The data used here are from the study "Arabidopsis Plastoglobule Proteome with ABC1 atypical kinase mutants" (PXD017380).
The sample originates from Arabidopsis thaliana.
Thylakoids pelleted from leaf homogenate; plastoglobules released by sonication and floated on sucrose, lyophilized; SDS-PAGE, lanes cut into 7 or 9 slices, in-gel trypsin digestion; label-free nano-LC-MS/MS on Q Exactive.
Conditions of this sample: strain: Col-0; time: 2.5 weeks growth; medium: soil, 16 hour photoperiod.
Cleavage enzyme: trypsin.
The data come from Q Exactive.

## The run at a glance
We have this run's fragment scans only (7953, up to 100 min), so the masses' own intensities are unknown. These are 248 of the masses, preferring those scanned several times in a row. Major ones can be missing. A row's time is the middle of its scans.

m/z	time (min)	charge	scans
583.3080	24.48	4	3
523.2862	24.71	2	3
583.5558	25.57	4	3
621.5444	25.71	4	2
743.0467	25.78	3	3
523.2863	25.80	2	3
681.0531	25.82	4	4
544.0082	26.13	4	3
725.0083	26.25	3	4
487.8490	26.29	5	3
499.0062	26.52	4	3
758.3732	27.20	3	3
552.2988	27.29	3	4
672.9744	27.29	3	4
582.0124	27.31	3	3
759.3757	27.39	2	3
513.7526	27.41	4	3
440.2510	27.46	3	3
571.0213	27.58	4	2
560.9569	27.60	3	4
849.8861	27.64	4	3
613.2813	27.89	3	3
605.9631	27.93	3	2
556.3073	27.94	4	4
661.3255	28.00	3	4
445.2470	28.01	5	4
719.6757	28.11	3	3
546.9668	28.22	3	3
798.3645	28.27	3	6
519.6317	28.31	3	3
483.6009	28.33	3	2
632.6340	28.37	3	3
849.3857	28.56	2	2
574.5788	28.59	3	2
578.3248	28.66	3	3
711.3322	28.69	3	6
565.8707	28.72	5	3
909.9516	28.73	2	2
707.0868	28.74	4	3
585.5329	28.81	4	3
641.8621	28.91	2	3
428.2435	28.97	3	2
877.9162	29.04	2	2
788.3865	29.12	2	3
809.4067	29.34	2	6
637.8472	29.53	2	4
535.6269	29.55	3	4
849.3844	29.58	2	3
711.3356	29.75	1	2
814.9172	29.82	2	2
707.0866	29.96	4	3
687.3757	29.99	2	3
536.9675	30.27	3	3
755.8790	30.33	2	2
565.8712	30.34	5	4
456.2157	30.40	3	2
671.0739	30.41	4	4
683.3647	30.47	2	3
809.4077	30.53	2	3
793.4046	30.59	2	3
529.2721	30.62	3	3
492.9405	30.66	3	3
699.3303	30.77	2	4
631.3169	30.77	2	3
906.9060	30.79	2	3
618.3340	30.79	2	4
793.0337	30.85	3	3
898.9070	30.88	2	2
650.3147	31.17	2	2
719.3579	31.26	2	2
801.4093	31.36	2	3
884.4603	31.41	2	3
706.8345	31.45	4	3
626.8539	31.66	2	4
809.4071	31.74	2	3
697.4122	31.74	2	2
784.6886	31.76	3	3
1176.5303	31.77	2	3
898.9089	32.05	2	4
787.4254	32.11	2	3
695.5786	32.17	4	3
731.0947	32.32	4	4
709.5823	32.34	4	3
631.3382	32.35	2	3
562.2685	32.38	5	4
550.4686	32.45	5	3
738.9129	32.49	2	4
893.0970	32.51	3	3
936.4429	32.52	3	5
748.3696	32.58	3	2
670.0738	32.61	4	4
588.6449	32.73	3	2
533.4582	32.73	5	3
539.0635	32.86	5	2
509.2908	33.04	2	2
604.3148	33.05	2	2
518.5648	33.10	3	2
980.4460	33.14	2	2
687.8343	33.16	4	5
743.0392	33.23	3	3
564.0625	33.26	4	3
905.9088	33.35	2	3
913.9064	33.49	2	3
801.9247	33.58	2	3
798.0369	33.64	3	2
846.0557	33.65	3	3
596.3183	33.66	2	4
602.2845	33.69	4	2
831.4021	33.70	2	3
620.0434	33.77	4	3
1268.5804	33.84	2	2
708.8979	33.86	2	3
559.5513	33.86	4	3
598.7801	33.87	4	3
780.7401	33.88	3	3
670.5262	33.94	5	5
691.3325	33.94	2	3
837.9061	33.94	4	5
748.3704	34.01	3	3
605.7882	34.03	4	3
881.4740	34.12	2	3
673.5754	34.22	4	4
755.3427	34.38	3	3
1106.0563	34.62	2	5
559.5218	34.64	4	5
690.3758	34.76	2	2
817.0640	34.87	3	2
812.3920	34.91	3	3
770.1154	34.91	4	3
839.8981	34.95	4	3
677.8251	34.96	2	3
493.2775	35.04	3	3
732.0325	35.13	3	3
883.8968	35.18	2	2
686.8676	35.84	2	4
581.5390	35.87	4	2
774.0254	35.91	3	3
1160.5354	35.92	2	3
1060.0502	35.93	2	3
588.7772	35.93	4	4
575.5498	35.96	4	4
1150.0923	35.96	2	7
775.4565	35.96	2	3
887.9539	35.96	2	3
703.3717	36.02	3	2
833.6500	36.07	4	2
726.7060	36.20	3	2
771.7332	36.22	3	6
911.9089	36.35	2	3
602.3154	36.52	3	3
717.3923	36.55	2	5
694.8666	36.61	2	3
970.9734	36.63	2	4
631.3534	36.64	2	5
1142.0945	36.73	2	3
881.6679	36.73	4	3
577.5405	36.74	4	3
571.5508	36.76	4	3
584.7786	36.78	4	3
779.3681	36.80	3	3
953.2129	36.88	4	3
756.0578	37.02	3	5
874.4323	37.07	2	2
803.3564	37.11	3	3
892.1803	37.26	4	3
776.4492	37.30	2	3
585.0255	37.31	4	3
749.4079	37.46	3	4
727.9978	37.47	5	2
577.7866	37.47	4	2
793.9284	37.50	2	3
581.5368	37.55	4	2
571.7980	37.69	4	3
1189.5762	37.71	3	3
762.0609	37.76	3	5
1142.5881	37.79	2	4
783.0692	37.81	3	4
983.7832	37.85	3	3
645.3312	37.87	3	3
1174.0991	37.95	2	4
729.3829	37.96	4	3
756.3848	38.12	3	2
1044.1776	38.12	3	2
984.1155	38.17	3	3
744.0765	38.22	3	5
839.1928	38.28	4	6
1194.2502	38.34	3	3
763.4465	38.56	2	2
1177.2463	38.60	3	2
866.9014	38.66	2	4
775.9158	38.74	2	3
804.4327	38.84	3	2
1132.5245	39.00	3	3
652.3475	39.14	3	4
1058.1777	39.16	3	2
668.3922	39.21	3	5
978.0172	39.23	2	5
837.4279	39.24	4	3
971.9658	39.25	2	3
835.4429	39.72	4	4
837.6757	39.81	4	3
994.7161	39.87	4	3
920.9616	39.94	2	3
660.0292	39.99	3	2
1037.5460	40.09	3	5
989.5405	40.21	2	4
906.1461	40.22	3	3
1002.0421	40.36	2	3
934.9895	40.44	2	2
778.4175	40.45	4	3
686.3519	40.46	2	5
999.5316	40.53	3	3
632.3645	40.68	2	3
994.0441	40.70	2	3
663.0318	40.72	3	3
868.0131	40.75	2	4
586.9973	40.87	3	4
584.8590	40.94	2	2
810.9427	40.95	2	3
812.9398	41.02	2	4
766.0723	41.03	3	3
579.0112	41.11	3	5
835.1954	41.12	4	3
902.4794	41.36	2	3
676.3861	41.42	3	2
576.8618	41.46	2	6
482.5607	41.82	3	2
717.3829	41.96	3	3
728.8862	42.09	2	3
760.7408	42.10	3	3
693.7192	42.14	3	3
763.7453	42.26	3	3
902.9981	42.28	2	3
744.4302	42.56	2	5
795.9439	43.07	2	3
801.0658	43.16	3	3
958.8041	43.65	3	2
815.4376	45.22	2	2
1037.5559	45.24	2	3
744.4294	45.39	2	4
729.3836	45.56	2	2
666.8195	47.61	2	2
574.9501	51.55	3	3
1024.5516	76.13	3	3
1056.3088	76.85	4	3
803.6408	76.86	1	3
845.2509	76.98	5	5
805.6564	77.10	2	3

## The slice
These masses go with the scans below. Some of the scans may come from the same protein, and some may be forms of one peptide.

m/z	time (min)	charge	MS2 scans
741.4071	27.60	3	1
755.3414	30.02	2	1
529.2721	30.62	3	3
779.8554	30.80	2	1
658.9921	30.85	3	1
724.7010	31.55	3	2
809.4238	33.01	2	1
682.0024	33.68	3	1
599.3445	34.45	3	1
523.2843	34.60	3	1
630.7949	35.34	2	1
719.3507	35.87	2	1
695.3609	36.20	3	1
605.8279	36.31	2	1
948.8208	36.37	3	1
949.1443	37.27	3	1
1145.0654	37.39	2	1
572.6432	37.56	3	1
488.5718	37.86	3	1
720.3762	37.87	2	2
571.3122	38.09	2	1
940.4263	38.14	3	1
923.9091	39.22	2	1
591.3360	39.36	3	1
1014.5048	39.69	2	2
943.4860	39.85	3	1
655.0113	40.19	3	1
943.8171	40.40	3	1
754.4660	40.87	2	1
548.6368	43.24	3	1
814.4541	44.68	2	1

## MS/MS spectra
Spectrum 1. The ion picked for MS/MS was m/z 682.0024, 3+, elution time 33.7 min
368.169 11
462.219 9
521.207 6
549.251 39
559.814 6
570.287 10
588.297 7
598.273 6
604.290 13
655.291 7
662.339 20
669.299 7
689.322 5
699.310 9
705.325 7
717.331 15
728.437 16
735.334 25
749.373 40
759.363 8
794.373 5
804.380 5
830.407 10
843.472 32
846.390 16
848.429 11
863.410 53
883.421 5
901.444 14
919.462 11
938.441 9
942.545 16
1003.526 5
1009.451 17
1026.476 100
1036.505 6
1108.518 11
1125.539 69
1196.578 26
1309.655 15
Best hit: TISTQGM(+15.99)LAVYNSLSEEGK
Confidence: confident, 99%
Identified fragments: 462.219 = y4, 549.251 = y5, 662.339 = y6, 749.373 = y7, 863.410 = y8, 1026.476 = y9, 1125.539 = y10, 1196.578 = y11, 1309.655 = y12, 588.297 = b6, 735.334 = b7, 848.429 = b8, 919.462 = b9, 846.390 = y8-NH3, 1009.451 = y9-NH3, 1108.518 = y10-NH3, 570.287 = b6-H2O, 717.331 = b7-H2O, 830.407 = b8-H2O, 901.444 = b9-H2O

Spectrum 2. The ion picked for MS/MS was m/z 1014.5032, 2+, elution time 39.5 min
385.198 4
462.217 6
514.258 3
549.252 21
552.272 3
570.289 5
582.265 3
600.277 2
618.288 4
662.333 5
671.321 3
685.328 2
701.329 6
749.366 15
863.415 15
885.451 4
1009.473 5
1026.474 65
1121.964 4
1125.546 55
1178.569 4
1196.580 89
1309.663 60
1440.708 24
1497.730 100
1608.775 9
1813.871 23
Relative to scan 1, the neutral mass is about 15.99 Da lighter. Recurring here: that scan's y5, y6, y7, y8, y9, y10, y11 and y12.
Best hit: TISTQGMLAVYNSLSEEGK
Confidence: confident, 99%
Identified fragments: 462.217 = y4, 549.252 = y5, 662.333 = y6, 749.366 = y7, 863.415 = y8, 1026.474 = y9, 1125.546 = y10, 1196.580 = y11, 1309.663 = y12, 1440.708 = y13, 1497.730 = y14, 1813.871 = y17, 1178.569 = y11-H2O, 1608.775 = y15-NH3, 514.258 = b5-NH3, 570.289 = b6-H2O, 701.329 = b7-H2O, 885.451 = b9-H2O

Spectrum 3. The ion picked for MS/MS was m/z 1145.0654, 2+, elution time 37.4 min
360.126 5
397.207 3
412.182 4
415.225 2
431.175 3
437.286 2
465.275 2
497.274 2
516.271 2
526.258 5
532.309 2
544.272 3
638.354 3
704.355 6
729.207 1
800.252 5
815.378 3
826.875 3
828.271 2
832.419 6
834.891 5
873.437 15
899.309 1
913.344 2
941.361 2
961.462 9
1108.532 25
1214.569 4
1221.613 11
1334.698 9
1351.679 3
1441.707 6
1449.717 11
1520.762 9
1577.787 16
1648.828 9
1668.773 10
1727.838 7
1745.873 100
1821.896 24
Best hit: ALTEEPAGADLIFEQGDNITGK
Confidence: confident, 99%
Identified fragments: 532.309 = y5, 704.355 = y7, 832.419 = y8, 961.462 = y9, 1108.532 = y10, 1221.613 = y11, 1334.698 = y12, 1449.717 = y13, 1520.762 = y14, 1577.787 = y15, 1648.828 = y16, 1745.873 = y17, 873.437 = y17^2, 415.225 = b4, 397.207 = b4-H2O, 526.258 = b5-H2O, 412.182 = int. PAGAD

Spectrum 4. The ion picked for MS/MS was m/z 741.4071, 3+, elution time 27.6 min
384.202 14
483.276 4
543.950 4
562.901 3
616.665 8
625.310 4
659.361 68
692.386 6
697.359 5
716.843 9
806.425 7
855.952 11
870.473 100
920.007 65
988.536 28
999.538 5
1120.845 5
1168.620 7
Best hit: FVHVGSAGVTRPERPGLDLSK
Confidence: possible, 60%
Not ruled out: none of these (possible, 40%)
Identified fragments: 870.473 = y17^2, 920.007 = y18^2, 988.536 = y19^2, 659.361 = y19^3, 692.386 = y20^3, 384.202 = b3, 483.276 = b4

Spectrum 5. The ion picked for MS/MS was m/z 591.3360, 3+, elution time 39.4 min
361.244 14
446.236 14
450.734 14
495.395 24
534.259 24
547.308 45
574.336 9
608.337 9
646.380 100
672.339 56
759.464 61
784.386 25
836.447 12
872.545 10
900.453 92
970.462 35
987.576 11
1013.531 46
Best hit: KM(+15.99)LGPEIDLIVADITK
Confidence: confident, 99%
Identified fragments: 361.244 = y3, 547.308 = y5, 646.380 = y6, 759.464 = y7, 872.545 = y8, 987.576 = y9, 446.236 = b4, 672.339 = b6, 900.453 = b8, 450.734 = b8^2, 1013.531 = b9, 608.337 = b6-CH4SO, 836.447 = b8-CH4SO

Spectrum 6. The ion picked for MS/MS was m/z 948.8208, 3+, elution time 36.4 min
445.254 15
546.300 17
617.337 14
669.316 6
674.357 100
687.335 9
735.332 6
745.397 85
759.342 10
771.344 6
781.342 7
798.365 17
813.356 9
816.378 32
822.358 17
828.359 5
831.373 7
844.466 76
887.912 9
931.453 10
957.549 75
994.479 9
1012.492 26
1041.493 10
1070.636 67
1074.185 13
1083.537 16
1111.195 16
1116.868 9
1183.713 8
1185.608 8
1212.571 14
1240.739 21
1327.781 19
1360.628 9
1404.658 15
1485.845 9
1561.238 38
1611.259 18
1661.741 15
Best hit: LTNGATEEPVAEM(+15.99)GTSGIILVAGATGGVGR
Confidence: confident, 99%
Identified fragments: 445.254 = y5, 546.300 = y6, 617.337 = y7, 674.357 = y8, 745.397 = y9, 844.466 = y10, 957.549 = y11, 1070.636 = y12, 1183.713 = y13, 1240.739 = y14, 1327.781 = y15, 1485.845 = y17, 687.335 = b7, 816.378 = b8, 1012.492 = b10, 1083.537 = b11, 1212.571 = b12, 1661.741 = b17, 1185.608 = y25-H2O^2, 669.316 = b7-H2O, 798.365 = b8-H2O, 994.479 = b10-H2O

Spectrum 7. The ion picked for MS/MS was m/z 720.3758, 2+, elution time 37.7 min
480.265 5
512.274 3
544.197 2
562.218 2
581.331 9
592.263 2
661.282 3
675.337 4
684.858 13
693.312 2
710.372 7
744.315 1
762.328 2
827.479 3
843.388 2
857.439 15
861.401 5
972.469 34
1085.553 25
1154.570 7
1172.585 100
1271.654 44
Best hit: APVSLDFETSVFK
Confidence: confident, 99%
Identified fragments: 581.331 = y5, 710.372 = y6, 857.439 = y7, 972.469 = y8, 1085.553 = y9, 1172.585 = y10, 1271.654 = y11, 684.858 = y12^2, 1154.570 = y10-H2O, 512.274 = int. PVSLD

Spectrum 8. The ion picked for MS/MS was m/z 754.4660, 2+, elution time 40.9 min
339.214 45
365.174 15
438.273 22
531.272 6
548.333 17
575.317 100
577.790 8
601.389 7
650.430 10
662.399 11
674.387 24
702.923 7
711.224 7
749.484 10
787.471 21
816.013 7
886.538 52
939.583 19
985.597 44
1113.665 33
Best hit: IAPIQVVIVPIW(+31.99)K
Confidence: probable, 85%
Not ruled out: none of these (unlikely, 15%)
Identified fragments: 575.317 = y4, 674.387 = y5, 787.471 = y6, 886.538 = y7, 985.597 = y8, 1113.665 = y9, 662.399 = y11^2, 438.273 = int. PIQV

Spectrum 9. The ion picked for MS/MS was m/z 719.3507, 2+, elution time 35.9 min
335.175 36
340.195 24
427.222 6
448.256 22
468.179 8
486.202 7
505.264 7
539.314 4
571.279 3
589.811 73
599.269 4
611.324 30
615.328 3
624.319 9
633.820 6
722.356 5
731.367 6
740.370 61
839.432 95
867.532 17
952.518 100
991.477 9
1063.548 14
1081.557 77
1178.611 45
Best hit: GDSPELVEYIGMK
Confidence: confident, 99%
Identified fragments: 335.175 = y3, 448.256 = y4, 611.324 = y5, 740.370 = y6, 839.432 = y7, 952.518 = y8, 1081.557 = y9, 1178.611 = y10, 589.811 = y10^2, 599.269 = b6, 722.356 = y6-H2O, 1063.548 = y9-H2O, 624.319 = y11-H2O^2, 468.179 = b5-H2O, 427.222 = int. SPEL, 505.264 = int. LVEY, 731.367 = int. PELVEY

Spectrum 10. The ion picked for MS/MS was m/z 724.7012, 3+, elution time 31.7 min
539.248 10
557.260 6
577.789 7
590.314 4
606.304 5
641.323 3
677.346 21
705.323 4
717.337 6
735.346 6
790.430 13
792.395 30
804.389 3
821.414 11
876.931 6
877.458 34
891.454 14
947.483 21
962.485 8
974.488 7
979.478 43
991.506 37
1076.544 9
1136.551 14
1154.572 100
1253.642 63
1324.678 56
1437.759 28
Compared with scan 1, the neutral mass is about 128.10 Da heavier. Shifted by that mass: scan 1's y4 to 590.314 (y5 here), y5 to 677.346 (y6 here), y6 to 790.430 (y7 here), y7 to 877.458 (y8 here), y8 to 991.506 (y9 here).
Best hit: TISTQGM(+15.99)LAVYNSLSEEGKK
Confidence: confident, 99%
Identified fragments: 590.314 = y5, 677.346 = y6, 790.430 = y7, 877.458 = y8, 991.506 = y9, 1154.572 = y10, 577.789 = y10^2, 1253.642 = y11, 1324.678 = y12, 1437.759 = y13, 821.414 = y15^2, 979.478 = y18^2, 974.488 = y9-NH3, 1136.551 = y10-H2O, 876.931 = y16-NH3^2, 947.483 = y18-CH4SO^2

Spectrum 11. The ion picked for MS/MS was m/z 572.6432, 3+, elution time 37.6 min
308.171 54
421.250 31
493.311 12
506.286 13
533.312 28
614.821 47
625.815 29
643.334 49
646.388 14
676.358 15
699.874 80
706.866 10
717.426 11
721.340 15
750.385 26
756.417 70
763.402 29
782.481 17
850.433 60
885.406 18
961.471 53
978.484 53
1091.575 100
Best hit: GFLLGHLQSSGLDFPK
Confidence: confident, 99%
Identified fragments: 763.402 = y7, 850.433 = y8, 978.484 = y9, 1091.575 = y10, 614.821 = y11^2, 643.334 = y12^2, 699.874 = y13^2, 756.417 = y14^2, 961.471 = y9-NH3, 308.171 = int. LGH

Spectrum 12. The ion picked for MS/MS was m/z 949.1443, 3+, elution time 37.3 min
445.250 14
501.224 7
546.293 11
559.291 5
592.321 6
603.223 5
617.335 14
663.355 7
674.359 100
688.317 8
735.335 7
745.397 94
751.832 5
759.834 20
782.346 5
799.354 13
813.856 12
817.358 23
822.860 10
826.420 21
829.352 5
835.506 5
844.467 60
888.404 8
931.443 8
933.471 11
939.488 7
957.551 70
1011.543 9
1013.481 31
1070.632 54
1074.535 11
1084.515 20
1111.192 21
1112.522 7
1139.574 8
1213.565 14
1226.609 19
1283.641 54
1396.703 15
Relative to scan 6, the neutral mass is about 0.97 Da heavier. Recurring here: that scan's y5, y6, y7, y8, y9, y10, y11 and y12. Moved by the same mass: scan 6's b7 to 688.317, b8 to 817.358, b10 to 1013.481, b11 to 1084.515, b12 to 1213.565.
Best hit: LTN(+0.98)GATEEPVAEM(+15.99)GTSGIILVAGATGGVGR
Confidence: likely, 80%
Not ruled out: none of these (unlikely, 20%)
Identified fragments: 445.250 = y5, 546.293 = y6, 617.335 = y7, 674.359 = y8, 745.397 = y9, 844.467 = y10, 957.551 = y11, 1070.632 = y12, 688.317 = b7, 817.358 = b8, 1013.481 = b10, 1084.515 = b11, 1213.565 = b12, 799.354 = b8-H2O

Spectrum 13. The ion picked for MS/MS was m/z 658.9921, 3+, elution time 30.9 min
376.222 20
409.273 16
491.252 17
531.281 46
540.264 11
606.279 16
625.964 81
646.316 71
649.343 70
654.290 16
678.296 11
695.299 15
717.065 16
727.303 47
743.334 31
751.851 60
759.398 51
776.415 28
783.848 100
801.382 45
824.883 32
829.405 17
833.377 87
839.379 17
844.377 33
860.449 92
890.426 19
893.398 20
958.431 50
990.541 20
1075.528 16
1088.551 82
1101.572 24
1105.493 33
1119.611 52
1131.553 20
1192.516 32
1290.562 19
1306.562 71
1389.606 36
Best hit: VPLVLM(+15.99)NSFNTHDDTQK
Confidence: confident, 99%
Identified fragments: 376.222 = y3, 491.252 = y4, 606.279 = y5, 743.334 = y6, 844.377 = y7, 958.431 = y8, 1105.493 = y9, 1192.516 = y10, 1306.562 = y11, 727.303 = y12^2, 783.848 = y13^2, 833.377 = y14^2, 409.273 = b4, 1389.606 = y12-CH4SO, 751.851 = y13-CH4SO^2, 801.382 = y14-CH4SO^2, 824.883 = y14-NH3^2

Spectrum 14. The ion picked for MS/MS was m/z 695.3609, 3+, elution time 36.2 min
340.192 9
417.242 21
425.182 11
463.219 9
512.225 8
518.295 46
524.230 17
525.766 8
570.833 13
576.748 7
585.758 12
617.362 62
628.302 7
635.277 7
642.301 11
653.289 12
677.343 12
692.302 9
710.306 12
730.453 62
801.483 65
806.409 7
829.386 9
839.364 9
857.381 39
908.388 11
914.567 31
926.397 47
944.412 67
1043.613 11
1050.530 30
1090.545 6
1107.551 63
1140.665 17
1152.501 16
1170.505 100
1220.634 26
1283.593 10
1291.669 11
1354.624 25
Best hit: EASHVEGFSPELALVTVGGGK
Confidence: confident, 99%
Identified fragments: 417.242 = y5, 518.295 = y6, 617.362 = y7, 730.453 = y8, 801.483 = y9, 914.567 = y10, 1043.613 = y11, 1140.665 = y12, 570.833 = y12^2, 425.182 = b4, 653.289 = b6, 710.306 = b7, 857.381 = b8, 944.412 = b9, 1170.505 = b11, 585.758 = b11^2, 1283.593 = b12, 642.301 = b12^2, 1354.624 = b13, 635.277 = b6-H2O, 692.302 = b7-H2O, 839.364 = b8-H2O, 926.397 = b9-H2O, 512.225 = b10-H2O^2, 1152.501 = b11-H2O, 576.748 = b11-H2O^2, 829.386 = a8

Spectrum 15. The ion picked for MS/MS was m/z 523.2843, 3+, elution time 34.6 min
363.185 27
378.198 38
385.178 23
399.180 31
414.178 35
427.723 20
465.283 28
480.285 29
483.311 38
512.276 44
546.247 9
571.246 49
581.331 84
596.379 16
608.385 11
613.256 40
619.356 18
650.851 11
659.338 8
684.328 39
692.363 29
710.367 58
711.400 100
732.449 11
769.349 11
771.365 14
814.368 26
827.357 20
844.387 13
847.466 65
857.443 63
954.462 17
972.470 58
Relative to scan 7, the neutral mass is about 128.09 Da heavier. Shared peaks include scan 7's y5, y6, y7 and y8.
Best hit: KAPVSLDFETSVFK
Confidence: probable, 90%
Identified fragments: 480.285 = y4, 581.331 = y5, 710.367 = y6, 857.443 = y7, 972.470 = y8, 596.379 = b6, 711.400 = b7, 692.363 = y6-H2O, 954.462 = y8-H2O, 465.283 = b5-H2O, 512.276 = int. PVSLD, 659.338 = int. PVSLDF

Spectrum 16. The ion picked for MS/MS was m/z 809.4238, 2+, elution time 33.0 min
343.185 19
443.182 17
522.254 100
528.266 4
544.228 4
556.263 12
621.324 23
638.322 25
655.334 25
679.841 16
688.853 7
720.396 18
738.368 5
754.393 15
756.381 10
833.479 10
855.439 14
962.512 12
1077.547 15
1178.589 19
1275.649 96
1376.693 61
Best hit: IQTPTDEIVVPYDK
Confidence: confident, 99%
Identified fragments: 522.254 = y4, 621.324 = y5, 720.396 = y6, 833.479 = y7, 962.512 = y8, 1077.547 = y9, 1178.589 = y10, 1275.649 = y11, 638.322 = y11^2, 1376.693 = y12, 688.853 = y12^2, 679.841 = y12-H2O^2, 556.263 = int. PTDEI, 655.334 = int. PTDEIV

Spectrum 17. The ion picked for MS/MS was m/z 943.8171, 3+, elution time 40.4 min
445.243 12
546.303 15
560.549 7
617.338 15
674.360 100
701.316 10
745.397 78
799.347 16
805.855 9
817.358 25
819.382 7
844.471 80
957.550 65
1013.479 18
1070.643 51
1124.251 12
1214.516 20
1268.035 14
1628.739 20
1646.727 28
Relative to scan 6, this peptide measures about 15.01 Da lighter. Shared peaks include scan 6's y6, y7, y8, y9, y10, y11 and y12. Shifted by that mass: that scan's b17 to 1646.727.
Best hit: LTN(+0.98)GATEEPVAEMGTSGIILVAGATGGVGR
Confidence: likely, 80%
Not ruled out: none of these (unlikely, 20%)
Identified fragments: 546.303 = y6, 617.338 = y7, 674.360 = y8, 745.397 = y9, 844.471 = y10, 957.550 = y11, 1070.643 = y12, 817.358 = b8, 1013.479 = b10, 1646.727 = b17, 799.347 = b8-H2O

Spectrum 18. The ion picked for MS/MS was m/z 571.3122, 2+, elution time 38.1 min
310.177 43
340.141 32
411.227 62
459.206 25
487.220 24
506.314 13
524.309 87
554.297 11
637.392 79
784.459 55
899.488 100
Best hit: ELDFILTYK
Confidence: confident, 99%
Identified fragments: 310.177 = y2, 411.227 = y3, 524.309 = y4, 637.392 = y5, 784.459 = y6, 899.488 = y7, 487.220 = b4-H2O

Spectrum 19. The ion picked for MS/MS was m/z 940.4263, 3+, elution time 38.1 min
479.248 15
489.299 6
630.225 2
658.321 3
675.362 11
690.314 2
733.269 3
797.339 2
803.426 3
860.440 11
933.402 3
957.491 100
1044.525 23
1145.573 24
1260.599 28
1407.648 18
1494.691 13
Best hit: TSQDWDTVGYTASFDTSPGQWQSVR
Confidence: probable, 90%
Identified fragments: 675.362 = y5, 803.426 = y6, 860.440 = y7, 957.491 = y8, 479.248 = y8^2, 1044.525 = y9, 1145.573 = y10, 1260.599 = y11, 1407.648 = y12, 1494.691 = y13, 733.269 = b6, 933.402 = b8, 658.321 = y5-NH3

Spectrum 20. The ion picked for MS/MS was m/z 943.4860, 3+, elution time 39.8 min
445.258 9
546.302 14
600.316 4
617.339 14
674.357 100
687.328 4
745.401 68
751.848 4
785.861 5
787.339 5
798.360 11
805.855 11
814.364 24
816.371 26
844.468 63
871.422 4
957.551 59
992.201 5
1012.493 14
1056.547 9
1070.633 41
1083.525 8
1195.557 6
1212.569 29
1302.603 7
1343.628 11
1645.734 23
Compared with scan 6, this peptide measures about 16.00 Da lighter. Shared peaks include scan 6's y5, y6, y7, y8, y9, y10, y11 and y12. Moved by the same mass: that scan's b17 to 1645.734.
Best hit: LTNGATEEPVAEMGTSGIILVAGATGGVGR
Confidence: confident, 99%
Identified fragments: 445.258 = y5, 546.302 = y6, 617.339 = y7, 674.357 = y8, 745.401 = y9, 844.468 = y10, 957.551 = y11, 1070.633 = y12, 687.328 = b7, 816.371 = b8, 1012.493 = b10, 1083.525 = b11, 1212.569 = b12, 1343.628 = b13, 1645.734 = b17, 600.316 = y7-NH3, 798.360 = b8-H2O, 1195.557 = b12-NH3

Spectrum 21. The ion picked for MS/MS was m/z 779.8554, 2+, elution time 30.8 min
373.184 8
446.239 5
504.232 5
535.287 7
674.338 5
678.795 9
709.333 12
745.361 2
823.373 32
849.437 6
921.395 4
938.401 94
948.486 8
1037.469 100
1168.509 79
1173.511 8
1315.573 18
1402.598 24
Best hit: GVSFMVDNC(+71.04)STTAR
Confidence: probable, 90%
Identified fragments: 535.287 = y5, 709.333 = y6, 823.373 = y7, 938.401 = y8, 1037.469 = y9, 1168.509 = y10, 1315.573 = y11, 1402.598 = y12, 373.184 = b4-H2O, 504.232 = b5-H2O

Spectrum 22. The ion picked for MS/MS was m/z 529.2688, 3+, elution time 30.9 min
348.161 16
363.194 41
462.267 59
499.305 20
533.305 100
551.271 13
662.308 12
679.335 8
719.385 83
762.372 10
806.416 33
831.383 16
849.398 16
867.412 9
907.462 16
Best hit: QHVWQTSWAVSTR
Confidence: confident, 99%
Identified fragments: 462.267 = y4, 533.305 = y5, 719.385 = y6, 806.416 = y7, 907.462 = y8, 551.271 = b4, 679.335 = b5, 867.412 = b7, 662.308 = b5-NH3, 762.372 = b6-H2O, 849.398 = b7-H2O

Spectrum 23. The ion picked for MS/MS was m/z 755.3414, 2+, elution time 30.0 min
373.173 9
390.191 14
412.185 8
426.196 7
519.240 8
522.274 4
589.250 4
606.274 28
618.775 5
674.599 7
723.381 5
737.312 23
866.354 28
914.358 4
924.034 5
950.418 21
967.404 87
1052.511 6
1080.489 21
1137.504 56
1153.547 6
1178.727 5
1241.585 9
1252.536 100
Best hit: SAVDGLTEMSENEK
Confidence: confident, 99%
Identified fragments: 519.240 = y4, 606.274 = y5, 737.312 = y6, 866.354 = y7, 967.404 = y8, 1080.489 = y9, 1137.504 = y10, 1252.536 = y11, 373.173 = b4, 589.250 = y5-NH3, 412.185 = b5-H2O

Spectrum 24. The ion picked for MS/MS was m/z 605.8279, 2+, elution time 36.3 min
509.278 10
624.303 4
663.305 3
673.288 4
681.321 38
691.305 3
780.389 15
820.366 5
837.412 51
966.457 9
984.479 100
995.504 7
Best hit: LIFGVGDNTFK
Confidence: confident, 99%
Identified fragments: 509.278 = y4, 624.303 = y5, 681.321 = y6, 780.389 = y7, 837.412 = y8, 984.479 = y9, 663.305 = y6-H2O

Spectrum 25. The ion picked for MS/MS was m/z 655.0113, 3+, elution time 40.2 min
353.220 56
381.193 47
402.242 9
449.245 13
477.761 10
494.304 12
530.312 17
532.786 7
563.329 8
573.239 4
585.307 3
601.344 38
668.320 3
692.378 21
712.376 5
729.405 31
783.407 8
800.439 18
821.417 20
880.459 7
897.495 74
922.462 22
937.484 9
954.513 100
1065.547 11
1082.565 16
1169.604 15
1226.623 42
Best hit: (-17.03)-QIGVIGWGSQGPAQAQNLR
Confidence: confident, 99%
Identified fragments: 402.242 = y3, 530.312 = y4, 601.344 = y5, 729.405 = y6, 800.439 = y7, 897.495 = y8, 449.245 = y8^2, 954.513 = y9, 477.761 = y9^2, 1082.565 = y10, 1169.604 = y11, 585.307 = y11^2, 1226.623 = y12, 494.304 = b5, 712.376 = y6-NH3, 783.407 = y7-NH3, 880.459 = y8-NH3, 937.484 = y9-NH3, 1065.547 = y10-NH3

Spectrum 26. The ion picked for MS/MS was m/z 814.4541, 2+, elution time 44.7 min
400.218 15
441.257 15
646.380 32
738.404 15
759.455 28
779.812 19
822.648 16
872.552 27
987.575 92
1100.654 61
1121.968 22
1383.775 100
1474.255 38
Against scan 5, the neutral mass is about 144.09 Da lighter. The peaks in common include scan 5's y6, y7, y8 and y9.
Best hit: MLGPEIDLIVADITK
Confidence: probable, 90%
Identified fragments: 646.380 = y6, 759.455 = y7, 872.552 = y8, 987.575 = y9, 1100.654 = y10, 1383.775 = y13

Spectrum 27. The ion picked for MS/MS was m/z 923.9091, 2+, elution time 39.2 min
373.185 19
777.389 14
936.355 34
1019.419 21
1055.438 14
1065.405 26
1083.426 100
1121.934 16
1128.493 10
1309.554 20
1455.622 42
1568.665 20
Best hit: ETGHSNM(+15.99)YFPQFIPY
Confidence: likely, 75%
Not ruled out: ETGH(+15.99)SNMYFPQFIPY (unlikely, 10%); none of these (unlikely, 15%)
The fragments leave the site open.
Identified fragments (best match): 936.355 = b8, 1083.426 = b9, 1455.622 = b12, 1568.665 = b13, 1019.419 = b9-CH4SO, 1065.405 = b9-H2O, 373.185 = int. FPQ

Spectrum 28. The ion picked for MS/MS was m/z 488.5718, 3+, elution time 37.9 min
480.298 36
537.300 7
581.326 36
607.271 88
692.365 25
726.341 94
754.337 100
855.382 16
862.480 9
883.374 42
Best hit: APVSLDFETSVFK and an aluminium ion in place of three protons (+23.958 Da), position not fixed by the fragments
Confidence: possible, 40%
Not ruled out: none of these (possible, 60%)
Identified fragments: 581.326 = y5, 607.271 = b6, 754.337 = b7, 883.374 = b8, 692.365 = y6-H2O, 726.341 = a7, 855.382 = a8

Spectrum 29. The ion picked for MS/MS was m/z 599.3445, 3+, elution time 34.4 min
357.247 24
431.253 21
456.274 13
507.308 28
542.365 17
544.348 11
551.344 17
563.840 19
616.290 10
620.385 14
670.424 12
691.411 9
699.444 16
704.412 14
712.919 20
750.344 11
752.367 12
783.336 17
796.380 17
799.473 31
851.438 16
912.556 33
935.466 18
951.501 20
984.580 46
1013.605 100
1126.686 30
Best hit: EELGQLITLEQGKPLK
Confidence: confident, 99%
Identified fragments: 357.247 = y3, 542.365 = y5, 670.424 = y6, 799.473 = y7, 912.556 = y8, 1013.605 = y9, 507.308 = y9^2, 1126.686 = y10, 563.840 = y10^2, 620.385 = y11^2, 712.919 = y13^2, 704.412 = y13-NH3^2

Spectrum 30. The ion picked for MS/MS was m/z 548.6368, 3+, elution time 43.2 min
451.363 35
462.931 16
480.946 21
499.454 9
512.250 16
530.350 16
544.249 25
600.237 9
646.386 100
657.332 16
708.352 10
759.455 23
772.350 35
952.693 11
Compared with scan 5, this peptide measures about 128.10 Da lighter. Recurring here: that scan's y6 and y7. Shifted by that mass: that scan's b6 to 544.249 (b5 here), b8 to 772.350 (b7 here).
Best hit: M(+15.99)LGPEIDLIVADITK
Confidence: probable, 90%
Identified fragments: 646.386 = y6, 759.455 = y7, 544.249 = b5, 657.332 = b6, 772.350 = b7

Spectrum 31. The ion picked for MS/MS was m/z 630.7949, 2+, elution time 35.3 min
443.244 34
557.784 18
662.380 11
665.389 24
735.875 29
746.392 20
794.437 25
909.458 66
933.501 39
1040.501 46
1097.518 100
Best hit: YGMDEYLEIK
Confidence: confident, 99%
Identified fragments: 665.389 = y5, 794.437 = y6, 909.458 = y7, 1040.501 = y8, 1097.518 = y9

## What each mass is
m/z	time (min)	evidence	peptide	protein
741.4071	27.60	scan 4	FVHVGSAGVTRPERPGLDLSK (uncertain)	NAD(P)-binding Rossmann-fold superfamily protein (F4JRN8), if the peptide is right
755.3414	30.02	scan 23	SAVDGLTEMSENEK	UGP1
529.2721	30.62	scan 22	QHVWQTSWAVSTR	OVA6
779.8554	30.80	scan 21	GVSFMVDNC(+71.04)STTAR	At3g58610
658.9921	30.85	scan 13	VPLVLM(+15.99)NSFNTHDDTQK	UGP1
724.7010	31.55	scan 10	TISTQGM(+15.99)LAVYNSLSEEGKK	At3g58610
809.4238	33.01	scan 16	IQTPTDEIVVPYDK	UGP1
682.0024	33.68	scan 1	TISTQGM(+15.99)LAVYNSLSEEGK	At3g58610
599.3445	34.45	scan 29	EELGQLITLEQGKPLK	ALDH5F1
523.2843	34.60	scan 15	KAPVSLDFETSVFK	At3g58610
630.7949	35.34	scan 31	YGMDEYLEIK	ALDH5F1
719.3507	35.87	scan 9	GDSPELVEYIGMK	NAD(P)-binding Rossmann-fold superfamily protein (F4JRN8)
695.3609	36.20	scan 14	EASHVEGFSPELALVTVGGGK	OVA6
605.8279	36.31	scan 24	LIFGVGDNTFK	NAD(P)-binding Rossmann-fold superfamily protein (F4JRN8)
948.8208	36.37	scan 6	LTNGATEEPVAEM(+15.99)GTSGIILVAGATGGVGR	NAD(P)-binding Rossmann-fold superfamily protein (F4JRN8)
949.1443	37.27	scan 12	LTN(+0.98)GATEEPVAEM(+15.99)GTSGIILVAGATGGVGR (uncertain)	NAD(P)-binding Rossmann-fold superfamily protein (F4JRN8), if the peptide is right
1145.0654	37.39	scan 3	ALTEEPAGADLIFEQGDNITGK	NAD(P)-binding Rossmann-fold superfamily protein (F4JRN8)
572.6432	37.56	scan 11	GFLLGHLQSSGLDFPK	At3g58610
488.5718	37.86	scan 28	APVSLDFETSVFK with an aluminium ion in place of three protons (+23.958 Da) (unlocalised) (only a guess)	At3g58610, if the peptide is right
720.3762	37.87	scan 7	APVSLDFETSVFK	At3g58610
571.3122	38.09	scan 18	ELDFILTYK	NAD(P)-binding Rossmann-fold superfamily protein (F4JRN8)
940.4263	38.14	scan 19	TSQDWDTVGYTASFDTSPGQWQSVR	NAD(P)-binding Rossmann-fold superfamily protein (F4JRN8)
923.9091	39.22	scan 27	ETGHSNM(+15.99)YFPQFIPY (site uncertain)	OVA6
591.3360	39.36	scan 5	KM(+15.99)LGPEIDLIVADITK	NAD(P)-binding Rossmann-fold superfamily protein (F4JRN8)
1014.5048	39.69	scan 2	TISTQGMLAVYNSLSEEGK	At3g58610
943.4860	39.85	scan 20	LTNGATEEPVAEMGTSGIILVAGATGGVGR	NAD(P)-binding Rossmann-fold superfamily protein (F4JRN8)
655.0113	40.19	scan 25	(-17.03)-QIGVIGWGSQGPAQAQNLR	At3g58610
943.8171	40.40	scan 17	LTN(+0.98)GATEEPVAEMGTSGIILVAGATGGVGR (uncertain)	NAD(P)-binding Rossmann-fold superfamily protein (F4JRN8), if the peptide is right
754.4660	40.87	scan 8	IAPIQVVIVPIW(+31.99)K	OVA6
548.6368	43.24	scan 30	M(+15.99)LGPEIDLIVADITK	NAD(P)-binding Rossmann-fold superfamily protein (F4JRN8)
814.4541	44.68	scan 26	MLGPEIDLIVADITK	NAD(P)-binding Rossmann-fold superfamily protein (F4JRN8)

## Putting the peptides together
- Scans 1, 2, 7, 10, 11, 15, 21 and 25: 7 peptides of Ketol-acid reductoisomerase, chloroplastic (At3g58610, Q05758). These scans cover residues 75-88, 121-139, 221-236, 357-376 and 503-516 of its 591 residues. Scan 28 may belong here too.
- Scans 3, 5, 6, 9, 18, 19, 20, 24, 26 and 30: 8 peptides of NAD(P)-binding Rossmann-fold superfamily protein (At4g18810, F4JRN8). These scans cover residues 107-136, 161-176, 225-237, 254-264, 349-373, 473-481 and 502-523 of its 627 residues. Scans 4, 12 and 17 may belong here too.
- Scans 8, 14, 22 and 27: 4 peptides of Proline--tRNA ligase, chloroplastic/mitochondrial (OVA6, Q9FYR6). These scans cover residues 119-133, 139-159, 311-323 and 344-356 of its 543 residues.
- Scans 13, 16 and 23: 3 peptides of UTP--glucose-1-phosphate uridylyltransferase 1 (UGP1, P57751). These scans cover residues 14-27, 50-63 and 130-146 of its 470 residues.
- Scans 29 and 31: 2 peptides of Succinate-semialdehyde dehydrogenase, mitochondrial (ALDH5F1, Q9SAK4). These scans cover residues 130-145 and 509-518 of its 528 residues.